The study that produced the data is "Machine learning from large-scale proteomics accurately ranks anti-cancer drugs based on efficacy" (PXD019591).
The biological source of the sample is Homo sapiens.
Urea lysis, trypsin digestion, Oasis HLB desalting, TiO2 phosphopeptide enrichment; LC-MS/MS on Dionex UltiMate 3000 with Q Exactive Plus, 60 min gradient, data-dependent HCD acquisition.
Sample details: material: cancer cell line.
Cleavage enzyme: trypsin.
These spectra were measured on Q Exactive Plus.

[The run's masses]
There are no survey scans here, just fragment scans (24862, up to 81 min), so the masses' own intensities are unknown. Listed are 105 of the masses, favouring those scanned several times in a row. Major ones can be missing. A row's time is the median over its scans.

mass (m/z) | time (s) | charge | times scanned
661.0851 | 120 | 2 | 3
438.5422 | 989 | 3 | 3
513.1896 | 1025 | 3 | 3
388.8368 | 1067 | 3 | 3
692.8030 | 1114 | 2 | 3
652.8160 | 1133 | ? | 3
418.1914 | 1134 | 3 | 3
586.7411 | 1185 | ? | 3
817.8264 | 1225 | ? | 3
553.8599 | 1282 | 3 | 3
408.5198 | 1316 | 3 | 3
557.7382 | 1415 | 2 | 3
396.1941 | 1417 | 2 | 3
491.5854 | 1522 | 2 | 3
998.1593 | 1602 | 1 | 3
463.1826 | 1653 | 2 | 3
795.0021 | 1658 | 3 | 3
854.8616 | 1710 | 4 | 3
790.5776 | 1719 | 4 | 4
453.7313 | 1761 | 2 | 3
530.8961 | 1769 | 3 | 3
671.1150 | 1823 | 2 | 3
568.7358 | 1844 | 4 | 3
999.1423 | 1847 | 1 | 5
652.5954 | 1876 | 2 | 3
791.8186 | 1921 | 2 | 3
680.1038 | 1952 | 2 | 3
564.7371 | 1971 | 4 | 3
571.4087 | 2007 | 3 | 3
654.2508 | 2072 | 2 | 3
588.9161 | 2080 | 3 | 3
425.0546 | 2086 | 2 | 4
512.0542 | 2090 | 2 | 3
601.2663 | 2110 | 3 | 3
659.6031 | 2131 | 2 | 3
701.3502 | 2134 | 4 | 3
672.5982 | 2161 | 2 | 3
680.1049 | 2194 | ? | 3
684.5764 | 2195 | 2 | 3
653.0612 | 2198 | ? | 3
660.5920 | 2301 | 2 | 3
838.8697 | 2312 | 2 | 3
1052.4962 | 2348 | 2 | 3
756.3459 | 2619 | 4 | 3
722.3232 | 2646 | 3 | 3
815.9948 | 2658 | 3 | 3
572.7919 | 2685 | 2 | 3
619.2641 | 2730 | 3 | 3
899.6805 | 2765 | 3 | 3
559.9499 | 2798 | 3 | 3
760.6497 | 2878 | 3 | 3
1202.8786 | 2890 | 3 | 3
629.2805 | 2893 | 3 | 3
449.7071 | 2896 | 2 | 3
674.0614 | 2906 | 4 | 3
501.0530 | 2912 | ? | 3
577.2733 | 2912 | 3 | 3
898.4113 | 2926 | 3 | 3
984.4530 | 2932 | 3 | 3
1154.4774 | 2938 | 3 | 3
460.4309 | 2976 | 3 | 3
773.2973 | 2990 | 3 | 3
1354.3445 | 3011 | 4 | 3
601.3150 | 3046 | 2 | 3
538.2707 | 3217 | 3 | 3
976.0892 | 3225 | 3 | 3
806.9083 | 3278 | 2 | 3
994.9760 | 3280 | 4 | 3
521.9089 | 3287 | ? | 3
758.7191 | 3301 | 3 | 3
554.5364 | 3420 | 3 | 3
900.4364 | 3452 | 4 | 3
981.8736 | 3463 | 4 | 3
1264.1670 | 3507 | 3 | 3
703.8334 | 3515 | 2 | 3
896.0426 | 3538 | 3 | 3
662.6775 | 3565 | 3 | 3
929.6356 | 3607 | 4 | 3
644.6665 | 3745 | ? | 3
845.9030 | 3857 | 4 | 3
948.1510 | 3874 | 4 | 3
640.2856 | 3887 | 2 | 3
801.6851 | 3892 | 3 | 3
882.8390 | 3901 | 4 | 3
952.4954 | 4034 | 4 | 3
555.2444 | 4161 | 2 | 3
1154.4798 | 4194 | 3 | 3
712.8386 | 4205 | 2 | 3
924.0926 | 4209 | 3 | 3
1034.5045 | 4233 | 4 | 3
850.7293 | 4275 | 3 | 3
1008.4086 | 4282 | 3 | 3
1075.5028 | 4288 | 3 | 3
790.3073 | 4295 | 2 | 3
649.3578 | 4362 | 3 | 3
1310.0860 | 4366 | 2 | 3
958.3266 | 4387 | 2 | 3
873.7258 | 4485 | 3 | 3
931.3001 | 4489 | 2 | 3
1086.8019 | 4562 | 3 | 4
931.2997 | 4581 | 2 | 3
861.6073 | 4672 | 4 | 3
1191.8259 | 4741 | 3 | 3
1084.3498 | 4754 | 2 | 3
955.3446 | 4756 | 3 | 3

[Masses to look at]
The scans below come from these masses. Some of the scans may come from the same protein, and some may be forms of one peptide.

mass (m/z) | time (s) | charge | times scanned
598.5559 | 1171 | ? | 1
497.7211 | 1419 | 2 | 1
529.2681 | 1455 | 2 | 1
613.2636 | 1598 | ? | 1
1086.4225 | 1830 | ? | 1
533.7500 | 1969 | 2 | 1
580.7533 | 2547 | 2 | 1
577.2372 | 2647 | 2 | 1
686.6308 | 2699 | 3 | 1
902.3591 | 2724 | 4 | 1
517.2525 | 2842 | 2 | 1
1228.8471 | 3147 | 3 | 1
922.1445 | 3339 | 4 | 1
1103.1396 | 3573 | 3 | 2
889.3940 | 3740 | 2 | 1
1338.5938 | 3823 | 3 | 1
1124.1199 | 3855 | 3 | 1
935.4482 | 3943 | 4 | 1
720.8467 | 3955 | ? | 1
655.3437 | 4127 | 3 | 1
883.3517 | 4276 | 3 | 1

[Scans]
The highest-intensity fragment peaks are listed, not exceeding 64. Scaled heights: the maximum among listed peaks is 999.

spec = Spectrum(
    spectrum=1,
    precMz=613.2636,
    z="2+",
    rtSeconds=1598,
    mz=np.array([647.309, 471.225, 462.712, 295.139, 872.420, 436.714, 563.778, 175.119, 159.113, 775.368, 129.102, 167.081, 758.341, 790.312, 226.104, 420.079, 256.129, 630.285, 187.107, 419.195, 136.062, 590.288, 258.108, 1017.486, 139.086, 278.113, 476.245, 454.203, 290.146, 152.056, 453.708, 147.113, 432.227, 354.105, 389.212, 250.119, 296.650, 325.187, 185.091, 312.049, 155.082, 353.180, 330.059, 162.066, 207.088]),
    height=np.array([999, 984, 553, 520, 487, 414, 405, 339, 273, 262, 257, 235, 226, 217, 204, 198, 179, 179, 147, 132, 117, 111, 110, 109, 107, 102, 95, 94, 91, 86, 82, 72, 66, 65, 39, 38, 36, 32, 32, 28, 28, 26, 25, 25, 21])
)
Ranked matches:
#1 SVS[+79.9663]PQGNSVDR: 0.99
Protein: Neutrophil cytosol factor 4 (NCF4, Q15080)
Peaks accounted for:
- 175.119: y1+
- 290.146: y2+
- 389.212: y3+
- 476.245: y4+
- 590.288: y5+
- 647.309: y6+
- 775.368: y7+
- 872.420: y8+
- 436.714: y8++
- 187.107: b2+
- 354.105: b3+
- 630.285: y6-NH3+
- 758.341: y7-NH3+
- 471.225: y9-H3PO4++
- 256.129: b3-H3PO4+
- 353.180: b4-H3PO4+
- 159.113: a2+

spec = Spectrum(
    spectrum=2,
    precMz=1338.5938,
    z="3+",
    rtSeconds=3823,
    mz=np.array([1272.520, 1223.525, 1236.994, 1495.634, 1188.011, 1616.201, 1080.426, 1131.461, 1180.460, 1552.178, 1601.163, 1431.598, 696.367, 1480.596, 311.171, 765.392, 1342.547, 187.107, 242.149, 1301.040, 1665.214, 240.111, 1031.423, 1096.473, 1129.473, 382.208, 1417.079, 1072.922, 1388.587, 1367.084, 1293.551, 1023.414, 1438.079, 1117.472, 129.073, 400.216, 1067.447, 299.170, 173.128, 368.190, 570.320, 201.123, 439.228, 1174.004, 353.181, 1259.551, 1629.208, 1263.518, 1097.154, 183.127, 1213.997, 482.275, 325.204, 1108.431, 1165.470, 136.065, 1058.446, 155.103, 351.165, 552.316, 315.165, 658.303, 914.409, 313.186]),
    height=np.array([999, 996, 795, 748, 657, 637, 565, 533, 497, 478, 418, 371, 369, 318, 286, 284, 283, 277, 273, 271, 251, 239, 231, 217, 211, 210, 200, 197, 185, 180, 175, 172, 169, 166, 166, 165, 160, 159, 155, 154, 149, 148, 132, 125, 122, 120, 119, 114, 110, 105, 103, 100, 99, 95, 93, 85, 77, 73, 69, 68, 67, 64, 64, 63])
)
Ranked matches:
#1 VDIPRDS[+79.9663]GC[+57.0215]FEGSESGRDDAELAGTEEQLQGLSLAGAP: 0.65
#2 VDIPRDSGC[+57.0215]FEGS[+79.9663]ESGRDDAELAGTEEQLQGLSLAGAP: 0.15
#3 VDIPRDSGC[+57.0215]FEGSES[+79.9663]GRDDAELAGTEEQLQGLSLAGAP: 0.10
Protein: SAM and SH3 domain-containing protein 3 (SASH3, O75995)
Peaks accounted for, assuming the first:
- 187.107: y2+
- 315.165: y4+
- 696.367: b6+
- 1080.426: b9+
- 1180.460: b21++
- 1236.994: b22++
- 1272.520: b23++
- 1301.040: b24++
- 1480.596: b27++
- 1601.163: b29++
- 1665.214: b30++
- 765.392: b7-H3PO4+
- 1031.423: b19-H3PO4++
- 1131.461: b21-H3PO4++
- 1188.011: b22-H3PO4++
- 1223.525: b23-H3PO4++
- 1263.518: b23-H2O++
- 1342.547: b25-H2O++
- 1367.084: b26-H3PO4++
- 1431.598: b27-H3PO4++
- 1495.634: b28-H3PO4++
- 1552.178: b29-H3PO4++
- 1616.201: b30-H3PO4++
- 173.128: int. LS-CO
- 201.123: int. LS
- 242.149: int. QL
- 299.170: int. LQG
- 313.186: int. LAGA
- 482.275: int. DIPR

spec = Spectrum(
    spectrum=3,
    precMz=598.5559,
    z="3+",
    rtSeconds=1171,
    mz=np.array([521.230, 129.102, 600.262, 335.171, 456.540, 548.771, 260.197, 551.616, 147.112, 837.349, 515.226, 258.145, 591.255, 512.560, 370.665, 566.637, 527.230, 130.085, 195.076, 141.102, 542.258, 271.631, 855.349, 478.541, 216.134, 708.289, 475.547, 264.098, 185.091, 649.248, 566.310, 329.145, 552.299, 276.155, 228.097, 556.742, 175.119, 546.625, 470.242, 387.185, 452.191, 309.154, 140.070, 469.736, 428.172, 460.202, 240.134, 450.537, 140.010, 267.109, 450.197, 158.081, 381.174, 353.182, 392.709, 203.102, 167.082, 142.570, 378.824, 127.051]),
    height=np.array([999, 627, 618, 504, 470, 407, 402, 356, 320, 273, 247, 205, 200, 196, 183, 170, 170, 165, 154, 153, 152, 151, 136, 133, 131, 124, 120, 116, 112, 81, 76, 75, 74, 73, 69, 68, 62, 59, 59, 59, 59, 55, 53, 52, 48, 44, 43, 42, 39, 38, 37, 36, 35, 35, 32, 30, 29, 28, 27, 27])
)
Ranked matches:
#1 ET[+79.9663]SVSKEDT[+79.9663]DHEEK: 0.55
#2 ETS[+79.9663]VSKEDT[+79.9663]DHEEK: 0.40
Protein: PC4 and SFRS1-interacting protein (PSIP1, O75475)
Peaks accounted for, assuming the first:
- 147.112: y1+
- 276.155: y2+
- 203.102: y3++
- 542.258: y4+
- 271.631: y4++
- 329.145: y5++
- 649.248: y10++
- 129.102: y1-H2O+
- 130.085: y1-NH3+
- 258.145: y2-H2O+
- 387.185: y3-H2O+
- 370.665: y6-H3PO4++
- 855.349: y7-H3PO4+
- 428.172: y7-H3PO4++
- 556.742: y9-H3PO4++
- 600.262: y10-H3PO4++
- 460.202: int. SKED

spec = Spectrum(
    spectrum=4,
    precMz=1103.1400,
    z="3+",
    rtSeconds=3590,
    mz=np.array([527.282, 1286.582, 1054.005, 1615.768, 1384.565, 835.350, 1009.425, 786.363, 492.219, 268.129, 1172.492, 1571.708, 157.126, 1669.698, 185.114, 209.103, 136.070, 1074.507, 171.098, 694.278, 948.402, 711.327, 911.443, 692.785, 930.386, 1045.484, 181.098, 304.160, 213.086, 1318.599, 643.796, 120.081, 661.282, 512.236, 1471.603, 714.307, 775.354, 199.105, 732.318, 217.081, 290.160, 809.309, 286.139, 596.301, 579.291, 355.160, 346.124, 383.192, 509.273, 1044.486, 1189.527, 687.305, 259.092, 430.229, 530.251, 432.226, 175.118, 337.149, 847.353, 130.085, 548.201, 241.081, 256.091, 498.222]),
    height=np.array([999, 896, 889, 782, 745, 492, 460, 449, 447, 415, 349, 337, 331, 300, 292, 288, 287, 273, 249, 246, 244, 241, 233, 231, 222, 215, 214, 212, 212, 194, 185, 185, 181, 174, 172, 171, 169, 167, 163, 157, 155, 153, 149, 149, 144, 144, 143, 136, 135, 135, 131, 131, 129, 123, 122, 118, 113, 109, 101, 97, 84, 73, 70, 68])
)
Ranked matches:
#1 ALSEEM[+15.9949]ADTLEEGSASPTSPDYSLDS[+79.9663]PGPEK via the M+1 peak: 0.80
#2 ALSEEMADTLEEGSASP[+15.9949]TSPDYSLDS[+79.9663]PGPEK via the M+1 peak: 0.10
Protein: SAM and SH3 domain-containing protein 3 (SASH3, O75995)
Peaks accounted for, assuming the first:
- 430.229: y4+
- 527.282: y5+
- 694.278: y6+
- 809.309: y7+
- 1009.425: y9+
- 1172.492: y10+
- 1384.565: y12+
- 692.785: y12++
- 1471.603: y13+
- 1669.698: y15+
- 835.350: y15++
- 530.251: b5+
- 130.085: y1-NH3+
- 509.273: y5-H2O+
- 596.301: y6-H3PO4+
- 711.327: y7-H3PO4+
- 911.443: y9-H3PO4+
- 1074.507: y10-H3PO4+
- 1189.527: y11-H3PO4+
- 1286.582: y12-H3PO4+
- 643.796: y12-H3PO4++
- 687.305: y13-H3PO4++
- 1571.708: y15-H3PO4+
- 786.363: y15-H3PO4++
- 383.192: b4-H2O+
- 512.236: b5-H2O+
- 213.086: int. PD
- 217.081: int. SE
- 241.081: int. EE-H2O
- 259.092: int. EE
- 268.129: int. SPT-H2O
- 286.139: int. SPT
- 346.124: int. SEE
- 498.222: int. PTSPD
- 661.282: int. PTSPDY

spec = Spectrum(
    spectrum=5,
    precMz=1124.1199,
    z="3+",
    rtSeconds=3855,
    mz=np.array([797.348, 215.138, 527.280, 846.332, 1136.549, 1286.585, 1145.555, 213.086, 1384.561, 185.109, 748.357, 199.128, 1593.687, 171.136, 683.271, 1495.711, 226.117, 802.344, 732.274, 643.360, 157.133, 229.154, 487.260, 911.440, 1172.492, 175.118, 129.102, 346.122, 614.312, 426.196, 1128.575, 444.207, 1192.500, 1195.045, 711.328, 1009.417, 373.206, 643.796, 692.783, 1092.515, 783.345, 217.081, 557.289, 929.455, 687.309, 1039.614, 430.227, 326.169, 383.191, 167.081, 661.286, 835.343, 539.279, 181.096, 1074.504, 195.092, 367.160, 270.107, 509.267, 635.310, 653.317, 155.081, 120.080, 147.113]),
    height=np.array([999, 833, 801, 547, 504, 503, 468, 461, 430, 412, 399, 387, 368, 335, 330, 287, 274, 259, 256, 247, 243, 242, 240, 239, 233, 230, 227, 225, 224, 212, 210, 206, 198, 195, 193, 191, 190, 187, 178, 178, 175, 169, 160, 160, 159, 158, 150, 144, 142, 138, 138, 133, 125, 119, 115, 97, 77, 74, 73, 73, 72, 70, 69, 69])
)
Ranked matches:
#1 ALSEEMADTLEEGSAS[+79.9663]PTSPDYS[+79.9663]LDSPGPEK: 0.25
#2 ALSEEMADTLEEGSAS[+79.9663]PTSPDYSLDS[+79.9663]PGPEK: 0.20
#3 ALSEEMADT[+79.9663]LEEGSASPTSPDYS[+79.9663]LDSPGPEK: 0.15
#4 ALSEEMADT[+79.9663]LEEGSASPTSPDYSLDS[+79.9663]PGPEK: 0.10
#5 something unlisted: 0.30
Protein: SAM and SH3 domain-containing protein 3 (SASH3, O75995), if the peptide is right
Peaks accounted for, assuming the first:
- 147.113: y1+
- 373.206: y3+
- 430.227: y4+
- 527.280: y5+
- 614.312: y6+
- 1009.417: y9+
- 1172.492: y10+
- 1384.561: y12+
- 692.783: y12++
- 835.343: y15++
- 661.286: b6+
- 129.102: y1-H2O+
- 509.267: y5-H2O+
- 711.328: y7-H2O+
- 911.440: y9-H3PO4+
- 1074.504: y10-H3PO4+
- 1286.585: y12-H3PO4+
- 643.796: y12-H3PO4++
- 687.309: y13-H3PO4++
- 383.191: b4-H2O+
- 157.133: a2+
- 346.122: int. SEE

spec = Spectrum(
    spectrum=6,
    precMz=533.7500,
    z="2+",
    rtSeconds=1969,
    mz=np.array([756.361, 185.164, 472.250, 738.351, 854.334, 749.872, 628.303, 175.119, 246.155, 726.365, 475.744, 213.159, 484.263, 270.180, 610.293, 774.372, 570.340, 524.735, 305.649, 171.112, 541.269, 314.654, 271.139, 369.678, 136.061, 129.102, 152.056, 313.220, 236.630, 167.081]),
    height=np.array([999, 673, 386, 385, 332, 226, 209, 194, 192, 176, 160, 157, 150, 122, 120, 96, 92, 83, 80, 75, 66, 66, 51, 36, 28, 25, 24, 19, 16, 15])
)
Ranked matches:
#1 VLGASS[+79.9663]PEAR: 0.98
Protein: PHD finger protein 11 (PHF11, Q9UIL8)
Peaks accounted for:
- 175.119: y1+
- 246.155: y2+
- 472.250: y4+
- 854.334: y8+
- 213.159: b2+
- 270.180: b3+
- 541.269: y5-H3PO4+
- 271.139: y5-H3PO4++
- 628.303: y6-H3PO4+
- 314.654: y6-H3PO4++
- 756.361: y8-H3PO4+
- 185.164: a2+
- 171.112: int. LG

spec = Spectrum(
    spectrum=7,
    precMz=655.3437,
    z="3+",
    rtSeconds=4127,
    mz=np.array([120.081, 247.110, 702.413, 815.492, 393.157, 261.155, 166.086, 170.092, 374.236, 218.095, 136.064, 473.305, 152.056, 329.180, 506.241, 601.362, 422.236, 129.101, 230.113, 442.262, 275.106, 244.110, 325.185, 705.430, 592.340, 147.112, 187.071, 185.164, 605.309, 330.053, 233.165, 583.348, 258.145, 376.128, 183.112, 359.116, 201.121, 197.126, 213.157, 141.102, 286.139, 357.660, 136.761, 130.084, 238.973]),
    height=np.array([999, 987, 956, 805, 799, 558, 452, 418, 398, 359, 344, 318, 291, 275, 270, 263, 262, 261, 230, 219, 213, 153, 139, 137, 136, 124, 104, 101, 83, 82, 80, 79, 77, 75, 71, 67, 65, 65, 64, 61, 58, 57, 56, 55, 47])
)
Ranked matches:
#1 NMFLVGEGDSVITQVLNK: 0.99
Protein: PC4 and SFRS1-interacting protein (PSIP1, O75475)
Peaks accounted for:
- 147.112: y1+
- 261.155: y2+
- 374.236: y3+
- 473.305: y4+
- 601.362: y5+
- 702.413: y6+
- 815.492: y7+
- 393.157: b3+
- 506.241: b4+
- 605.309: b5+
- 129.101: y1-H2O+
- 376.128: b3-NH3+
- 218.095: a2+
- 185.164: int. LV-CO
- 187.071: int. GE
- 213.157: int. LV
- 230.113: int. TQ
- 286.139: int. VGE
- 329.180: int. TQV
- 359.116: int. GEGD
- 442.262: int. VITQ
- 120.081: F immonium

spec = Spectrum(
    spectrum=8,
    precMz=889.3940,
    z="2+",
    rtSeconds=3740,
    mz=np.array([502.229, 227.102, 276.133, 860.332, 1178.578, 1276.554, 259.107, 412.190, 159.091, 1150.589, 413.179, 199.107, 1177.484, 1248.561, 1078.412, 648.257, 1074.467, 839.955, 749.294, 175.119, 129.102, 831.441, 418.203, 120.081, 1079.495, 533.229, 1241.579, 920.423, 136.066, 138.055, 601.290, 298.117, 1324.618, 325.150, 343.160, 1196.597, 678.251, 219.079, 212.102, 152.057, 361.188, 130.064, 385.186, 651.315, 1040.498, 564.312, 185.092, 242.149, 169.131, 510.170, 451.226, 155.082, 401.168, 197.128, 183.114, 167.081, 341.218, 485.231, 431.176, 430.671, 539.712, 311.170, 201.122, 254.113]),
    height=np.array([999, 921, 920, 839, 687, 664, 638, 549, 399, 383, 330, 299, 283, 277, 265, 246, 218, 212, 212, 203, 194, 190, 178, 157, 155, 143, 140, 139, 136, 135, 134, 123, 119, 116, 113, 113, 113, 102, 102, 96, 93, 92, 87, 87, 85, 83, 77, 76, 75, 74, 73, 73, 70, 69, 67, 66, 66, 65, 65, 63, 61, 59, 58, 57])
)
Ranked matches:
#1 DRAS[+79.9663]PAAAEEVVPEWA: 0.90
Protein: Isoform 2 of Synaptopodin (SYNPO, Q8N3V7-2) (or a close relative)
Peaks accounted for:
- 276.133: y2+
- 502.229: y4+
- 601.290: y5+
- 510.170: b4+
- 678.251: b6+
- 749.294: b7+
- 1078.412: b10+
- 539.712: b10++
- 1177.484: b11+
- 1276.554: b12+
- 412.190: b4-H3PO4+
- 651.315: b7-H3PO4+
- 1079.495: b11-H3PO4+
- 1178.578: b12-H3PO4+
- 1248.561: a12+
- 197.128: int. VP
- 199.107: int. PE-CO
- 227.102: int. PE
- 311.170: int. PAAA
- 343.160: int. AAAE
- 413.179: int. PEW
- 159.091: W immonium

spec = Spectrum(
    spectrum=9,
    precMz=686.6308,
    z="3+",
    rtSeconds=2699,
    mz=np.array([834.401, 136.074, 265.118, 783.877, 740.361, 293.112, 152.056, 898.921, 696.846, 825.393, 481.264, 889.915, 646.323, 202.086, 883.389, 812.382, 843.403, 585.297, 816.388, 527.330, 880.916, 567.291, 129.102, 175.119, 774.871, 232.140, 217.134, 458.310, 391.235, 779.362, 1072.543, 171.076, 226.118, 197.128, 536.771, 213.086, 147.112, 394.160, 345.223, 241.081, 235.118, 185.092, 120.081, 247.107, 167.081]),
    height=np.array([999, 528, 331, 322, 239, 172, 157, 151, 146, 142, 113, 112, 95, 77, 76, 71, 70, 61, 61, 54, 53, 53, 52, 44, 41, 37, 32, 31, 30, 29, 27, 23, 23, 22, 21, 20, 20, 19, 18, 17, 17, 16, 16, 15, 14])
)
Ranked matches:
#1 YETSSTSAGDRYDS[+79.9663]LLGR: 0.99
Protein: Protein phosphatase 1 regulatory subunit 12A (PPP1R12A, O14974)
Peaks accounted for:
- 175.119: y1+
- 232.140: y2+
- 345.223: y3+
- 458.310: y4+
- 883.389: y16++
- 293.112: b2+
- 394.160: b3+
- 527.330: y5-H3PO4+
- 481.264: y8-H3PO4++
- 567.291: y10-H3PO4++
- 646.323: y12-H3PO4++
- 696.846: y13-H3PO4++
- 740.361: y14-H3PO4++
- 783.877: y15-H3PO4++
- 834.401: y16-H3PO4++
- 898.921: y17-H3PO4++
- 265.118: a2+
- 136.074: Y immonium

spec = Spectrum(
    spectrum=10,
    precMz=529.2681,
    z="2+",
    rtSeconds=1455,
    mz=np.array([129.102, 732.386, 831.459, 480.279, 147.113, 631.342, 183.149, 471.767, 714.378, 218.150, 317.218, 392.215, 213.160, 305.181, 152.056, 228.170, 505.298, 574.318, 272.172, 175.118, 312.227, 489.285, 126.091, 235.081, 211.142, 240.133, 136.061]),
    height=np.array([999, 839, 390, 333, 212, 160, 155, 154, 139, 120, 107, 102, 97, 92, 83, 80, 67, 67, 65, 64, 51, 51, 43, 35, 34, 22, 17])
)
Ranked matches:
#1 KVTGS[+79.9663]LSSAK: 0.95
Protein: Flap endonuclease 1 (FEN1, P39748)
Peaks accounted for:
- 147.113: y1+
- 218.150: y2+
- 305.181: y3+
- 392.215: y4+
- 505.298: y5+
- 228.170: b2+
- 129.102: y1-H2O+
- 574.318: y6-H3PO4+
- 631.342: y7-H3PO4+
- 732.386: y8-H3PO4+
- 831.459: y9-H3PO4+
- 211.142: b2-NH3+
- 480.279: precursor-H3PO4++

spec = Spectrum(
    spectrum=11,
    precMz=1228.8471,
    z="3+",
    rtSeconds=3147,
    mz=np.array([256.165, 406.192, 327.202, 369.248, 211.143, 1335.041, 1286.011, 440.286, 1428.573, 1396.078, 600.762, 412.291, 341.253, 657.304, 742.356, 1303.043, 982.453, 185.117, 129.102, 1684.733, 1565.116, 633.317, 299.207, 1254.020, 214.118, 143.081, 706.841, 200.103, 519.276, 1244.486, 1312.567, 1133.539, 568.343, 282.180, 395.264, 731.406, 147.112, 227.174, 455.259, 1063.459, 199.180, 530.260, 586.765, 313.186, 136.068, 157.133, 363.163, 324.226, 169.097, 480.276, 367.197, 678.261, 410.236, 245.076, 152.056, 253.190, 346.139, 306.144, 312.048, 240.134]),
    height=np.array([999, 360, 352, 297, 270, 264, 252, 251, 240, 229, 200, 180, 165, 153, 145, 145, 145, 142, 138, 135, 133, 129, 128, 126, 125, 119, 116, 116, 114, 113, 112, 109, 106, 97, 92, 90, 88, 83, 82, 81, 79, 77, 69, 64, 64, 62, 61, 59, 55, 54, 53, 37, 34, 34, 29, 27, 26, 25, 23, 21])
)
Ranked matches:
#1 AALLAQYADVT[+79.9663]DEEDEADEKDDSGATTM[+15.9949]NIGSDK: 0.85
#2 something unlisted: 0.15
Protein: Coiled-coil domain-containing protein 43 (CCDC43, Q96MW1)
Peaks accounted for:
- 147.112: y1+
- 406.192: y4+
- 519.276: y5+
- 633.317: y6+
- 982.453: y9+
- 1684.733: y16+
- 143.081: b2+
- 256.165: b3+
- 369.248: b4+
- 440.286: b5+
- 568.343: b6+
- 731.406: b7+
- 1244.486: b22++
- 129.102: y1-H2O+
- 1133.539: y12-CH4SO+
- 1286.011: y24-H3PO4++
- 1428.573: y27-H3PO4++
- 1303.043: b25-H3PO4++
- 341.253: a4+
- 412.291: a5+
- 199.180: int. LL-CO
- 200.103: int. AQ
- 227.174: int. LL
- 245.076: int. DE
- 313.186: int. LAQ
- 363.163: int. AQY

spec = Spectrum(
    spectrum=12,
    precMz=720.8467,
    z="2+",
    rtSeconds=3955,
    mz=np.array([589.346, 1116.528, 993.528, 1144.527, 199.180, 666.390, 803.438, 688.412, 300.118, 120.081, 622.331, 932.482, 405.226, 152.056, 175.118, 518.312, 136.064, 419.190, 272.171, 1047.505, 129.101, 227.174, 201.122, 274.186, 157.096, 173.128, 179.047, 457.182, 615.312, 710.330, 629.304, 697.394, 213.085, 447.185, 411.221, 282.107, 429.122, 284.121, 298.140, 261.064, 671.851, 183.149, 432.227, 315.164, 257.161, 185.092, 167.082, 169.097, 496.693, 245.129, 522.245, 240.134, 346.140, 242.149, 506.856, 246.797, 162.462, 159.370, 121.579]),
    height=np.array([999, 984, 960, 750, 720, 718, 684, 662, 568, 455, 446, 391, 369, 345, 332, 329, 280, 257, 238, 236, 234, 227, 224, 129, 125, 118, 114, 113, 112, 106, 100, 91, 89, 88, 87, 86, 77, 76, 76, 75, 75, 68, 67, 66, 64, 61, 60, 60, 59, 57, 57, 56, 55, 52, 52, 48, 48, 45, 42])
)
Ranked matches:
#1 LLS[+79.9663]DEDVALMVR: 0.99
Protein: Neutrophil cytosol factor 4 (NCF4, Q15080)
Peaks accounted for:
- 175.118: y1+
- 274.186: y2+
- 405.226: y3+
- 518.312: y4+
- 589.346: y5+
- 688.412: y6+
- 803.438: y7+
- 932.482: y8+
- 1047.505: y9+
- 227.174: b2+
- 257.161: y2-NH3+
- 1116.528: y10-H3PO4+
- 615.312: y11-H3PO4++
- 411.221: b4-H3PO4+
- 199.180: a2+
- 671.851: precursor-H3PO4++
- 245.129: int. LM

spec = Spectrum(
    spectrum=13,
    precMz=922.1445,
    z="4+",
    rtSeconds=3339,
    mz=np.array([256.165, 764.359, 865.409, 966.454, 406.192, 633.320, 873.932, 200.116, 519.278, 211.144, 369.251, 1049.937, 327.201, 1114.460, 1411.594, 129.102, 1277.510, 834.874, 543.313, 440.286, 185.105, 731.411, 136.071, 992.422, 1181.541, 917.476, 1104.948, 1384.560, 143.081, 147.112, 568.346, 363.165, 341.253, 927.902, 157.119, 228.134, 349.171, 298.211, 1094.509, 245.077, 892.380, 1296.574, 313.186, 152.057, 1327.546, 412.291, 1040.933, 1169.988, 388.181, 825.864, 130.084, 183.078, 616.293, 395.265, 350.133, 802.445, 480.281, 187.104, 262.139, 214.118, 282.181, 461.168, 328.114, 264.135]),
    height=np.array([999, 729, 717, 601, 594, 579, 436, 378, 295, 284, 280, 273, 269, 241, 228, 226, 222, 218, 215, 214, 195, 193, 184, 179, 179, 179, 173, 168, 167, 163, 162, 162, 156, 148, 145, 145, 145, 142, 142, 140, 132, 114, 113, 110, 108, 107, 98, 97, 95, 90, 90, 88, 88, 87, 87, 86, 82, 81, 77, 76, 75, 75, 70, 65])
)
Ranked matches:
#1 AALLAQYADVTDEEDEADEKDDSGAT[+79.9663]TM[+15.9949]NIGSDK via the M+1 peak: 0.35
#2 AALLAQYADVTDEEDEADEKDDS[+79.9663]GATTM[+15.9949]NIGSDK via the M+1 peak: 0.30
#3 AALLAQYADVT[+79.9663]DEEDEADEKDDSGATTM[+15.9949]NIGSDK via the M+1 peak: 0.10
#4 AALLAQYADVTDEEDEADEKDDSGATT[+79.9663]M[+15.9949]NIGSDK via the M+1 peak: 0.10
Protein: Coiled-coil domain-containing protein 43 (CCDC43, Q96MW1)
Peaks accounted for, assuming the first:
- 147.112: y1+
- 262.139: y2+
- 349.171: y3+
- 406.192: y4+
- 519.278: y5+
- 633.320: y6+
- 1277.510: y12+
- 143.081: b2+
- 256.165: b3+
- 369.251: b4+
- 440.286: b5+
- 568.346: b6+
- 731.411: b7+
- 802.445: b8+
- 917.476: b9+
- 129.102: y1-H2O+
- 130.084: y1-NH3+
- 388.181: y4-H2O+
- 616.293: y6-NH3+
- 341.253: a4+
- 412.291: a5+
- 298.211: int. ALL
- 313.186: int. LAQ
- 350.133: int. YAD
- 363.165: int. AQY

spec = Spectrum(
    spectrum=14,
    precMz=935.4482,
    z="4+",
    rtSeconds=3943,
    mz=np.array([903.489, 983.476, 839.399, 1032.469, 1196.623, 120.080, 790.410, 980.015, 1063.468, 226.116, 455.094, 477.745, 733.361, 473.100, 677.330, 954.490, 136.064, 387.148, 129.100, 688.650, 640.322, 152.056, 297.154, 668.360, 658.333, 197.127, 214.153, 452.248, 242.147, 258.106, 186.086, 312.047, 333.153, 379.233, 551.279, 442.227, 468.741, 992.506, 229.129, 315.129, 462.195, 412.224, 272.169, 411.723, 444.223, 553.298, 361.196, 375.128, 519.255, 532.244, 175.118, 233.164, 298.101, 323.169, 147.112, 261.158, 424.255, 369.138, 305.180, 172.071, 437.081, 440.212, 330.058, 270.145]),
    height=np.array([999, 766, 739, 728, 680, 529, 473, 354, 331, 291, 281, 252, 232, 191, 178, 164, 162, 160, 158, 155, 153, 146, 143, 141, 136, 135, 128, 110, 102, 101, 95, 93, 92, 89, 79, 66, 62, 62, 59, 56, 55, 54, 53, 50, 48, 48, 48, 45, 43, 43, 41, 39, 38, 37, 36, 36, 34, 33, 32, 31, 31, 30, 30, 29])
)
Ranked matches:
#1 QISISEPQAFLFGQEPSSDPDGAPRT[+79.9663]PPGVTFSAK: 0.90
Protein: Ras-related protein Rab-44 (RAB44, Q7Z6P3)
Peaks accounted for:
- 147.112: y1+
- 305.180: y3+
- 452.248: y4+
- 553.298: y5+
- 903.489: y9+
- 733.361: y14++
- 839.399: y16++
- 1032.469: y20++
- 688.650: y20+++
- 242.147: b2+
- 658.333: b6+
- 954.490: b9+
- 129.100: y1-H2O+
- 790.410: y16-H3PO4++
- 983.476: y20-H3PO4++
- 424.255: b4-H2O+
- 640.322: b6-H2O+
- 1196.623: b11-H2O+
- 214.153: a2+
- 186.086: int. GQ
- 226.116: int. PQ
- 233.164: int. FL-CO
- 258.106: int. QE
- 261.158: int. FL
- 297.154: int. PQA
- 315.129: int. GQE
- 333.153: int. FGQ
- 387.148: int. PSSD
- 444.223: int. PQAF
- 462.195: int. FGQE
- 120.080: F immonium

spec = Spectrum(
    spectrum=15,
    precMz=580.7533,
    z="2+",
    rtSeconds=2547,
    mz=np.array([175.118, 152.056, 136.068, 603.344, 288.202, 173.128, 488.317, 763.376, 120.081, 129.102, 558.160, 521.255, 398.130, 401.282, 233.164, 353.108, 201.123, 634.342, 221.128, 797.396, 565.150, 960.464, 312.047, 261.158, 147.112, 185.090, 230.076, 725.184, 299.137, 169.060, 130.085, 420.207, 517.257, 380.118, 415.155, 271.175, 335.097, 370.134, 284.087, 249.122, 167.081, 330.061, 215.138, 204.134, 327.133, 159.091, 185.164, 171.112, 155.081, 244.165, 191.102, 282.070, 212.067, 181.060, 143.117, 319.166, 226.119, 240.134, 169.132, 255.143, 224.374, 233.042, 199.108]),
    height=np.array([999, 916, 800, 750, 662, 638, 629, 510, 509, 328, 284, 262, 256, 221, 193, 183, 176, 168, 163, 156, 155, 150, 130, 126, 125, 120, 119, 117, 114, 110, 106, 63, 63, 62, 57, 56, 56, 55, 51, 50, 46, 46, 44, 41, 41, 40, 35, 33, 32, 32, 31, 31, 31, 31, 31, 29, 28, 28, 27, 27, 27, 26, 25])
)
Ranked matches:
#1 [-17.0265]-QGDNC[+57.0215]DSIIR: 0.99
Protein: Leucine--tRNA ligase, cytoplasmic (LARS1, Q9P2J5)
Peaks accounted for:
- 175.118: y1+
- 288.202: y2+
- 401.282: y3+
- 488.317: y4+
- 603.344: y5+
- 763.376: y6+
- 169.060: b2+
- 284.087: b3+
- 398.130: b4+
- 558.160: b5+
- 271.175: y2-NH3+
- 380.118: b4-H2O+
- 370.134: a4+
- 173.128: int. SI-CO
- 201.123: int. SI
- 230.076: int. DN

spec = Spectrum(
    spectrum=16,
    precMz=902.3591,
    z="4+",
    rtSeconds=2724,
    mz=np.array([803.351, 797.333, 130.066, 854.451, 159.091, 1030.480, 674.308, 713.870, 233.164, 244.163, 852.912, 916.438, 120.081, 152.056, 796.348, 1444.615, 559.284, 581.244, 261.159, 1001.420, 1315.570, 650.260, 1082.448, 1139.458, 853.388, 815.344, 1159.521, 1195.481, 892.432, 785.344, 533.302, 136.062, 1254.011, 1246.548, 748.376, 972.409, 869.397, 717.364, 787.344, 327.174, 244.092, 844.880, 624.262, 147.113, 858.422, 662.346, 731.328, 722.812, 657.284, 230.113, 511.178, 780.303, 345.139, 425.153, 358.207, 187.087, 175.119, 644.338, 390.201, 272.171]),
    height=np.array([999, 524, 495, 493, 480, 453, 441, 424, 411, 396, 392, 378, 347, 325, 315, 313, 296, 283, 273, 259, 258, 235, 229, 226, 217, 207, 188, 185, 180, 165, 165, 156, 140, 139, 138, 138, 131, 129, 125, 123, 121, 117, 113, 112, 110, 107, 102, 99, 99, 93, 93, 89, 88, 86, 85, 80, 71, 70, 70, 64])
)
Ranked matches:
#1 RS[+79.9663]TGVSFWTQDSDENEQEQQS[+79.9663]DTEEGSNKK: 0.50
#2 RST[+79.9663]GVSFWTQDSDENEQEQQS[+79.9663]DTEEGSNKK: 0.20
#3 RS[+79.9663]TGVSFWTQDS[+79.9663]DENEQEQQSDTEEGSNKK: 0.10
#4 something unlisted: 0.20
Protein: Protein phosphatase 1 regulatory subunit 12A (PPP1R12A, O14974), if the peptide is right
Peaks accounted for, assuming the first:
- 147.113: y1+
- 533.302: y5+
- 662.346: y6+
- 892.432: y8+
- 780.303: y13++
- 425.153: b3+
- 581.244: b5+
- 815.344: b7+
- 1001.420: b8+
- 644.338: y6-H2O+
- 731.328: y13-H3PO4++
- 1082.448: y19-H3PO4++
- 327.174: b3-H3PO4+
- 650.260: b6-H2O+
- 717.364: b7-H3PO4+
- 797.333: b7-H2O+
- 787.344: a7+
- 345.139: int. TQD
- 120.081: F immonium
- 159.091: W immonium

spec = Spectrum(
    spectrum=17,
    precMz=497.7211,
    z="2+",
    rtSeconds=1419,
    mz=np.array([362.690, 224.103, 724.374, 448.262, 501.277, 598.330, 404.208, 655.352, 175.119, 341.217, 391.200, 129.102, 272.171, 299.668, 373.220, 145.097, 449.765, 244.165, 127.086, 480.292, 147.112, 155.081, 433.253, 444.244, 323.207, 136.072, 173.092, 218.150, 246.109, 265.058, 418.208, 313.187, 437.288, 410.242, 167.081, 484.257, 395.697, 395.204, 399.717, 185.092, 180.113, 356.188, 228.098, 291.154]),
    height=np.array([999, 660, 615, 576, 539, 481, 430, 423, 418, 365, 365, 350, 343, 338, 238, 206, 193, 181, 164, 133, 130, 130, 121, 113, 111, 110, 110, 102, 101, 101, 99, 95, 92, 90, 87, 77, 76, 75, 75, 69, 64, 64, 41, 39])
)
Ranked matches:
#1 ATS[+79.9663]GPQTPR: 0.99
Protein: Ras-related protein Rab-44 (RAB44, Q7Z6P3)
Peaks accounted for:
- 175.119: y1+
- 272.171: y2+
- 373.220: y3+
- 501.277: y4+
- 598.330: y5+
- 299.668: y5++
- 655.352: y6+
- 173.092: b2+
- 291.154: y5-NH3++
- 724.374: y7-H3PO4+
- 362.690: y7-H3PO4++
- 155.081: b2-H2O+
- 145.097: a2+

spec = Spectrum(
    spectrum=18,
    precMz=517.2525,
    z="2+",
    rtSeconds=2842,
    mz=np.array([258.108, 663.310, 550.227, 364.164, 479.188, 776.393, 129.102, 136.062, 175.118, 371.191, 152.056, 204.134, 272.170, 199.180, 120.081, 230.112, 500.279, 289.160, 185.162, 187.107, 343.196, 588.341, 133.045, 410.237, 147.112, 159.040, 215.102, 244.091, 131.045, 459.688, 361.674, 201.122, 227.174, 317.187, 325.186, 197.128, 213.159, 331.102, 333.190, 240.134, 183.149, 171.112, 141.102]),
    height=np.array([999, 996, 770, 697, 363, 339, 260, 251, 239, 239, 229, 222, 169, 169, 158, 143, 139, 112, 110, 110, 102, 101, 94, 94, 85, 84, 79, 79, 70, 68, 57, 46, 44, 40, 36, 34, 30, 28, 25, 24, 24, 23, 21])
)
Ranked matches:
#1 [+43.0058]-DVIIADC[+57.0215]GK: 0.90
Protein: Peptidyl-prolyl cis-trans isomerase B (PPIB, P23284)
Peaks accounted for:
- 147.112: y1+
- 204.134: y2+
- 364.164: y3+
- 479.188: y4+
- 550.227: y5+
- 663.310: y6+
- 776.393: y7+
- 159.040: b1+
- 258.108: b2+
- 371.191: b3+
- 129.102: y1-H2O+
- 187.107: y2-NH3+
- 131.045: a1+
- 230.112: a2+
- 343.196: a3+
- 199.180: int. II-CO
- 213.159: int. VI
- 227.174: int. II

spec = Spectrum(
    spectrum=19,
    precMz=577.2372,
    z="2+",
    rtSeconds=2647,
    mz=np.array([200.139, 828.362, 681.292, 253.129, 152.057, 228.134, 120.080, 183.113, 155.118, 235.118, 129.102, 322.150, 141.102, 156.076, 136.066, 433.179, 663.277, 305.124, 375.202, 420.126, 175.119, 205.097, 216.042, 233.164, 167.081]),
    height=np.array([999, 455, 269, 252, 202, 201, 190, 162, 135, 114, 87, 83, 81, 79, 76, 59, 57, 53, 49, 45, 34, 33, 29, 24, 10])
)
Ranked matches:
#1 NIFGSSQS[+79.9663]PH: 0.98
Protein: Ras-related protein Rab-44 (RAB44, Q7Z6P3)
Peaks accounted for:
- 156.076: y1+
- 253.129: y2+
- 420.126: y3+
- 228.134: b2+
- 375.202: b3+
- 235.118: y2-H2O+
- 322.150: y3-H3PO4+
- 681.292: y7-H3PO4+
- 828.362: y8-H3PO4+
- 200.139: a2+
- 205.097: int. FG
- 120.080: F immonium

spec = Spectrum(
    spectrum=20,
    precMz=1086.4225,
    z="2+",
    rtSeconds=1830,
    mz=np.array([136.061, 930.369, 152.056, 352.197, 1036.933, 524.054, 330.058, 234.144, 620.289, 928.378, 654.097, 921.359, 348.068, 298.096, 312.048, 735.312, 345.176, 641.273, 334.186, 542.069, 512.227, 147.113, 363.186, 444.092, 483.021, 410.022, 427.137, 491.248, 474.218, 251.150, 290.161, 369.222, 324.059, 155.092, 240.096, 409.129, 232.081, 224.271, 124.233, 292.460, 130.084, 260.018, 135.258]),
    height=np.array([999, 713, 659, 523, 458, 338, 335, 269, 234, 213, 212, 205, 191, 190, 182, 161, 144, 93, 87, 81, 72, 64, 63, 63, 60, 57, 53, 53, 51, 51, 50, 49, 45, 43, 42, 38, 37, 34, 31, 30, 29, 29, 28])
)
Ranked matches:
#1 TLHC[+57.0215]EGTEINS[+79.9663]DDEQESK: 0.95
Protein: Condensin complex subunit 3 (NCAPG, Q9BPX3)
Peaks accounted for:
- 147.113: y1+
- 234.144: y2+
- 363.186: y3+
- 491.248: y4+
- 620.289: y5+
- 735.312: y6+
- 352.197: b3+
- 512.227: b4+
- 641.273: b5+
- 928.378: b8+
- 130.084: y1-NH3+
- 345.176: y3-H2O+
- 474.218: y4-NH3+
- 930.369: y16-H3PO4++
- 334.186: b3-H2O+
- 409.129: int. HC[+57.0215]E-H2O
- 427.137: int. HC[+57.0215]E

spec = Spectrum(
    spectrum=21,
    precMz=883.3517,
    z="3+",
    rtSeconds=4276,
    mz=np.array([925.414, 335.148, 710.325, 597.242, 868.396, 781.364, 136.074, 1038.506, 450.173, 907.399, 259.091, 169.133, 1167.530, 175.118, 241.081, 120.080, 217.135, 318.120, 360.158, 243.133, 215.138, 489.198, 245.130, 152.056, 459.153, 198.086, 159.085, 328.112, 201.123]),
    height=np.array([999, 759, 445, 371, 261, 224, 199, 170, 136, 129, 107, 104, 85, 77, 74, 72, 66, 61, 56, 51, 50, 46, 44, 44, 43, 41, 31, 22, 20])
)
Ranked matches:
#1 LMDETTS[+79.9663]ESDYEEIGSALFDC[+57.0215]R: 0.35
#2 LMDETTSES[+79.9663]DYEEIGSALFDC[+57.0215]R: 0.30
#3 LMDETT[+79.9663]SESDYEEIGSALFDC[+57.0215]R: 0.15
#4 LMDET[+79.9663]TSESDYEEIGSALFDC[+57.0215]R: 0.10
Protein: PHD finger protein 11 (PHF11, Q9UIL8)
Peaks accounted for, assuming the first:
- 175.118: y1+
- 335.148: y2+
- 450.173: y3+
- 597.242: y4+
- 710.325: y5+
- 781.364: y6+
- 868.396: y7+
- 925.414: y8+
- 1038.506: y9+
- 1167.530: y10+
- 245.130: b2+
- 360.158: b3+
- 489.198: b4+
- 318.120: y2-NH3+
- 907.399: y8-H2O+
- 217.135: a2+
- 215.138: int. EI-CO
- 241.081: int. EE-H2O
- 243.133: int. EI
- 259.091: int. EE
- 120.080: F immonium
- 136.074: Y immonium

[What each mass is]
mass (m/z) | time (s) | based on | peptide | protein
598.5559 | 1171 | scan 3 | ET[+79.9663]SVSKEDT[+79.9663]DHEEK (site uncertain) | PSIP1
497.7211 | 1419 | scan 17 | ATS[+79.9663]GPQTPR | RAB44
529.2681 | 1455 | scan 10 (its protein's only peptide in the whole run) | KVTGS[+79.9663]LSSAK | FEN1 (rests on one peptide)
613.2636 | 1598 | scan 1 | SVS[+79.9663]PQGNSVDR | NCF4
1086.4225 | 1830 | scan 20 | TLHC[+57.0215]EGTEINS[+79.9663]DDEQESK | NCAPG
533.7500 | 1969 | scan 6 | VLGASS[+79.9663]PEAR | PHF11
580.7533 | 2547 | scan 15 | [-17.0265]-QGDNC[+57.0215]DSIIR | LARS1
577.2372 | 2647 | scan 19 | NIFGSSQS[+79.9663]PH | RAB44
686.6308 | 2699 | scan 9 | YETSSTSAGDRYDS[+79.9663]LLGR | PPP1R12A
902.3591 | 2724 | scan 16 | RS[+79.9663]TGVSFWTQDSDENEQEQQS[+79.9663]DTEEGSNKK (uncertain) | PPP1R12A, if the peptide is right
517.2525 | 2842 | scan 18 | [+43.0058]-DVIIADC[+57.0215]GK | PPIB
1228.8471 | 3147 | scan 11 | AALLAQYADVT[+79.9663]DEEDEADEKDDSGATTM[+15.9949]NIGSDK | CCDC43
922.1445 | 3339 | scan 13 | AALLAQYADVTDEEDEADEKDDSGAT[+79.9663]TM[+15.9949]NIGSDK via the M+1 peak (site uncertain) | CCDC43
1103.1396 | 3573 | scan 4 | ALSEEM[+15.9949]ADTLEEGSASPTSPDYSLDS[+79.9663]PGPEK via the M+1 peak (site uncertain) | SASH3
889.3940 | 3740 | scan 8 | DRAS[+79.9663]PAAAEEVVPEWA | SYNPO (or a close relative)
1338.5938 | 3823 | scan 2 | VDIPRDS[+79.9663]GC[+57.0215]FEGSESGRDDAELAGTEEQLQGLSLAGAP (site uncertain) | SASH3
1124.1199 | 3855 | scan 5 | ALSEEMADTLEEGSAS[+79.9663]PTSPDYS[+79.9663]LDSPGPEK (only a guess) | SASH3, if the peptide is right
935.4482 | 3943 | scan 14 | QISISEPQAFLFGQEPSSDPDGAPRT[+79.9663]PPGVTFSAK | RAB44
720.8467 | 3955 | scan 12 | LLS[+79.9663]DEDVALMVR | NCF4
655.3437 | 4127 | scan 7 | NMFLVGEGDSVITQVLNK | PSIP1
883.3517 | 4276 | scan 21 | LMDETTS[+79.9663]ESDYEEIGSALFDC[+57.0215]R (site uncertain) | PHF11

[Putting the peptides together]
- Scans 1 and 12: 2 peptides of Neutrophil cytosol factor 4 (NCF4, Q15080). These scans cover residues 159-169 and 297-308 of its 339 residues.
- Scans 2 and 4: 2 peptides of SAM and SH3 domain-containing protein 3 (SASH3, O75995). These scans cover residues 95-125 and 343-380 of its 380 residues. Scan 5 may belong here too.
- Scans 3 and 7: 2 peptides of PC4 and SFRS1-interacting protein (PSIP1, O75475). These scans cover residues 114-127 and 425-442 of its 530 residues.
- Scans 6 and 21: 2 peptides of PHD finger protein 11 (PHF11, Q9UIL8). These scans cover residues 12-21 and 248-269 of its 331 residues.
- Scans 14, 17 and 19: 3 peptides of Ras-related protein Rab-44 (RAB44, Q7Z6P3). These scans cover residues 108-117, 397-405 and 409-443 of its 1021 residues.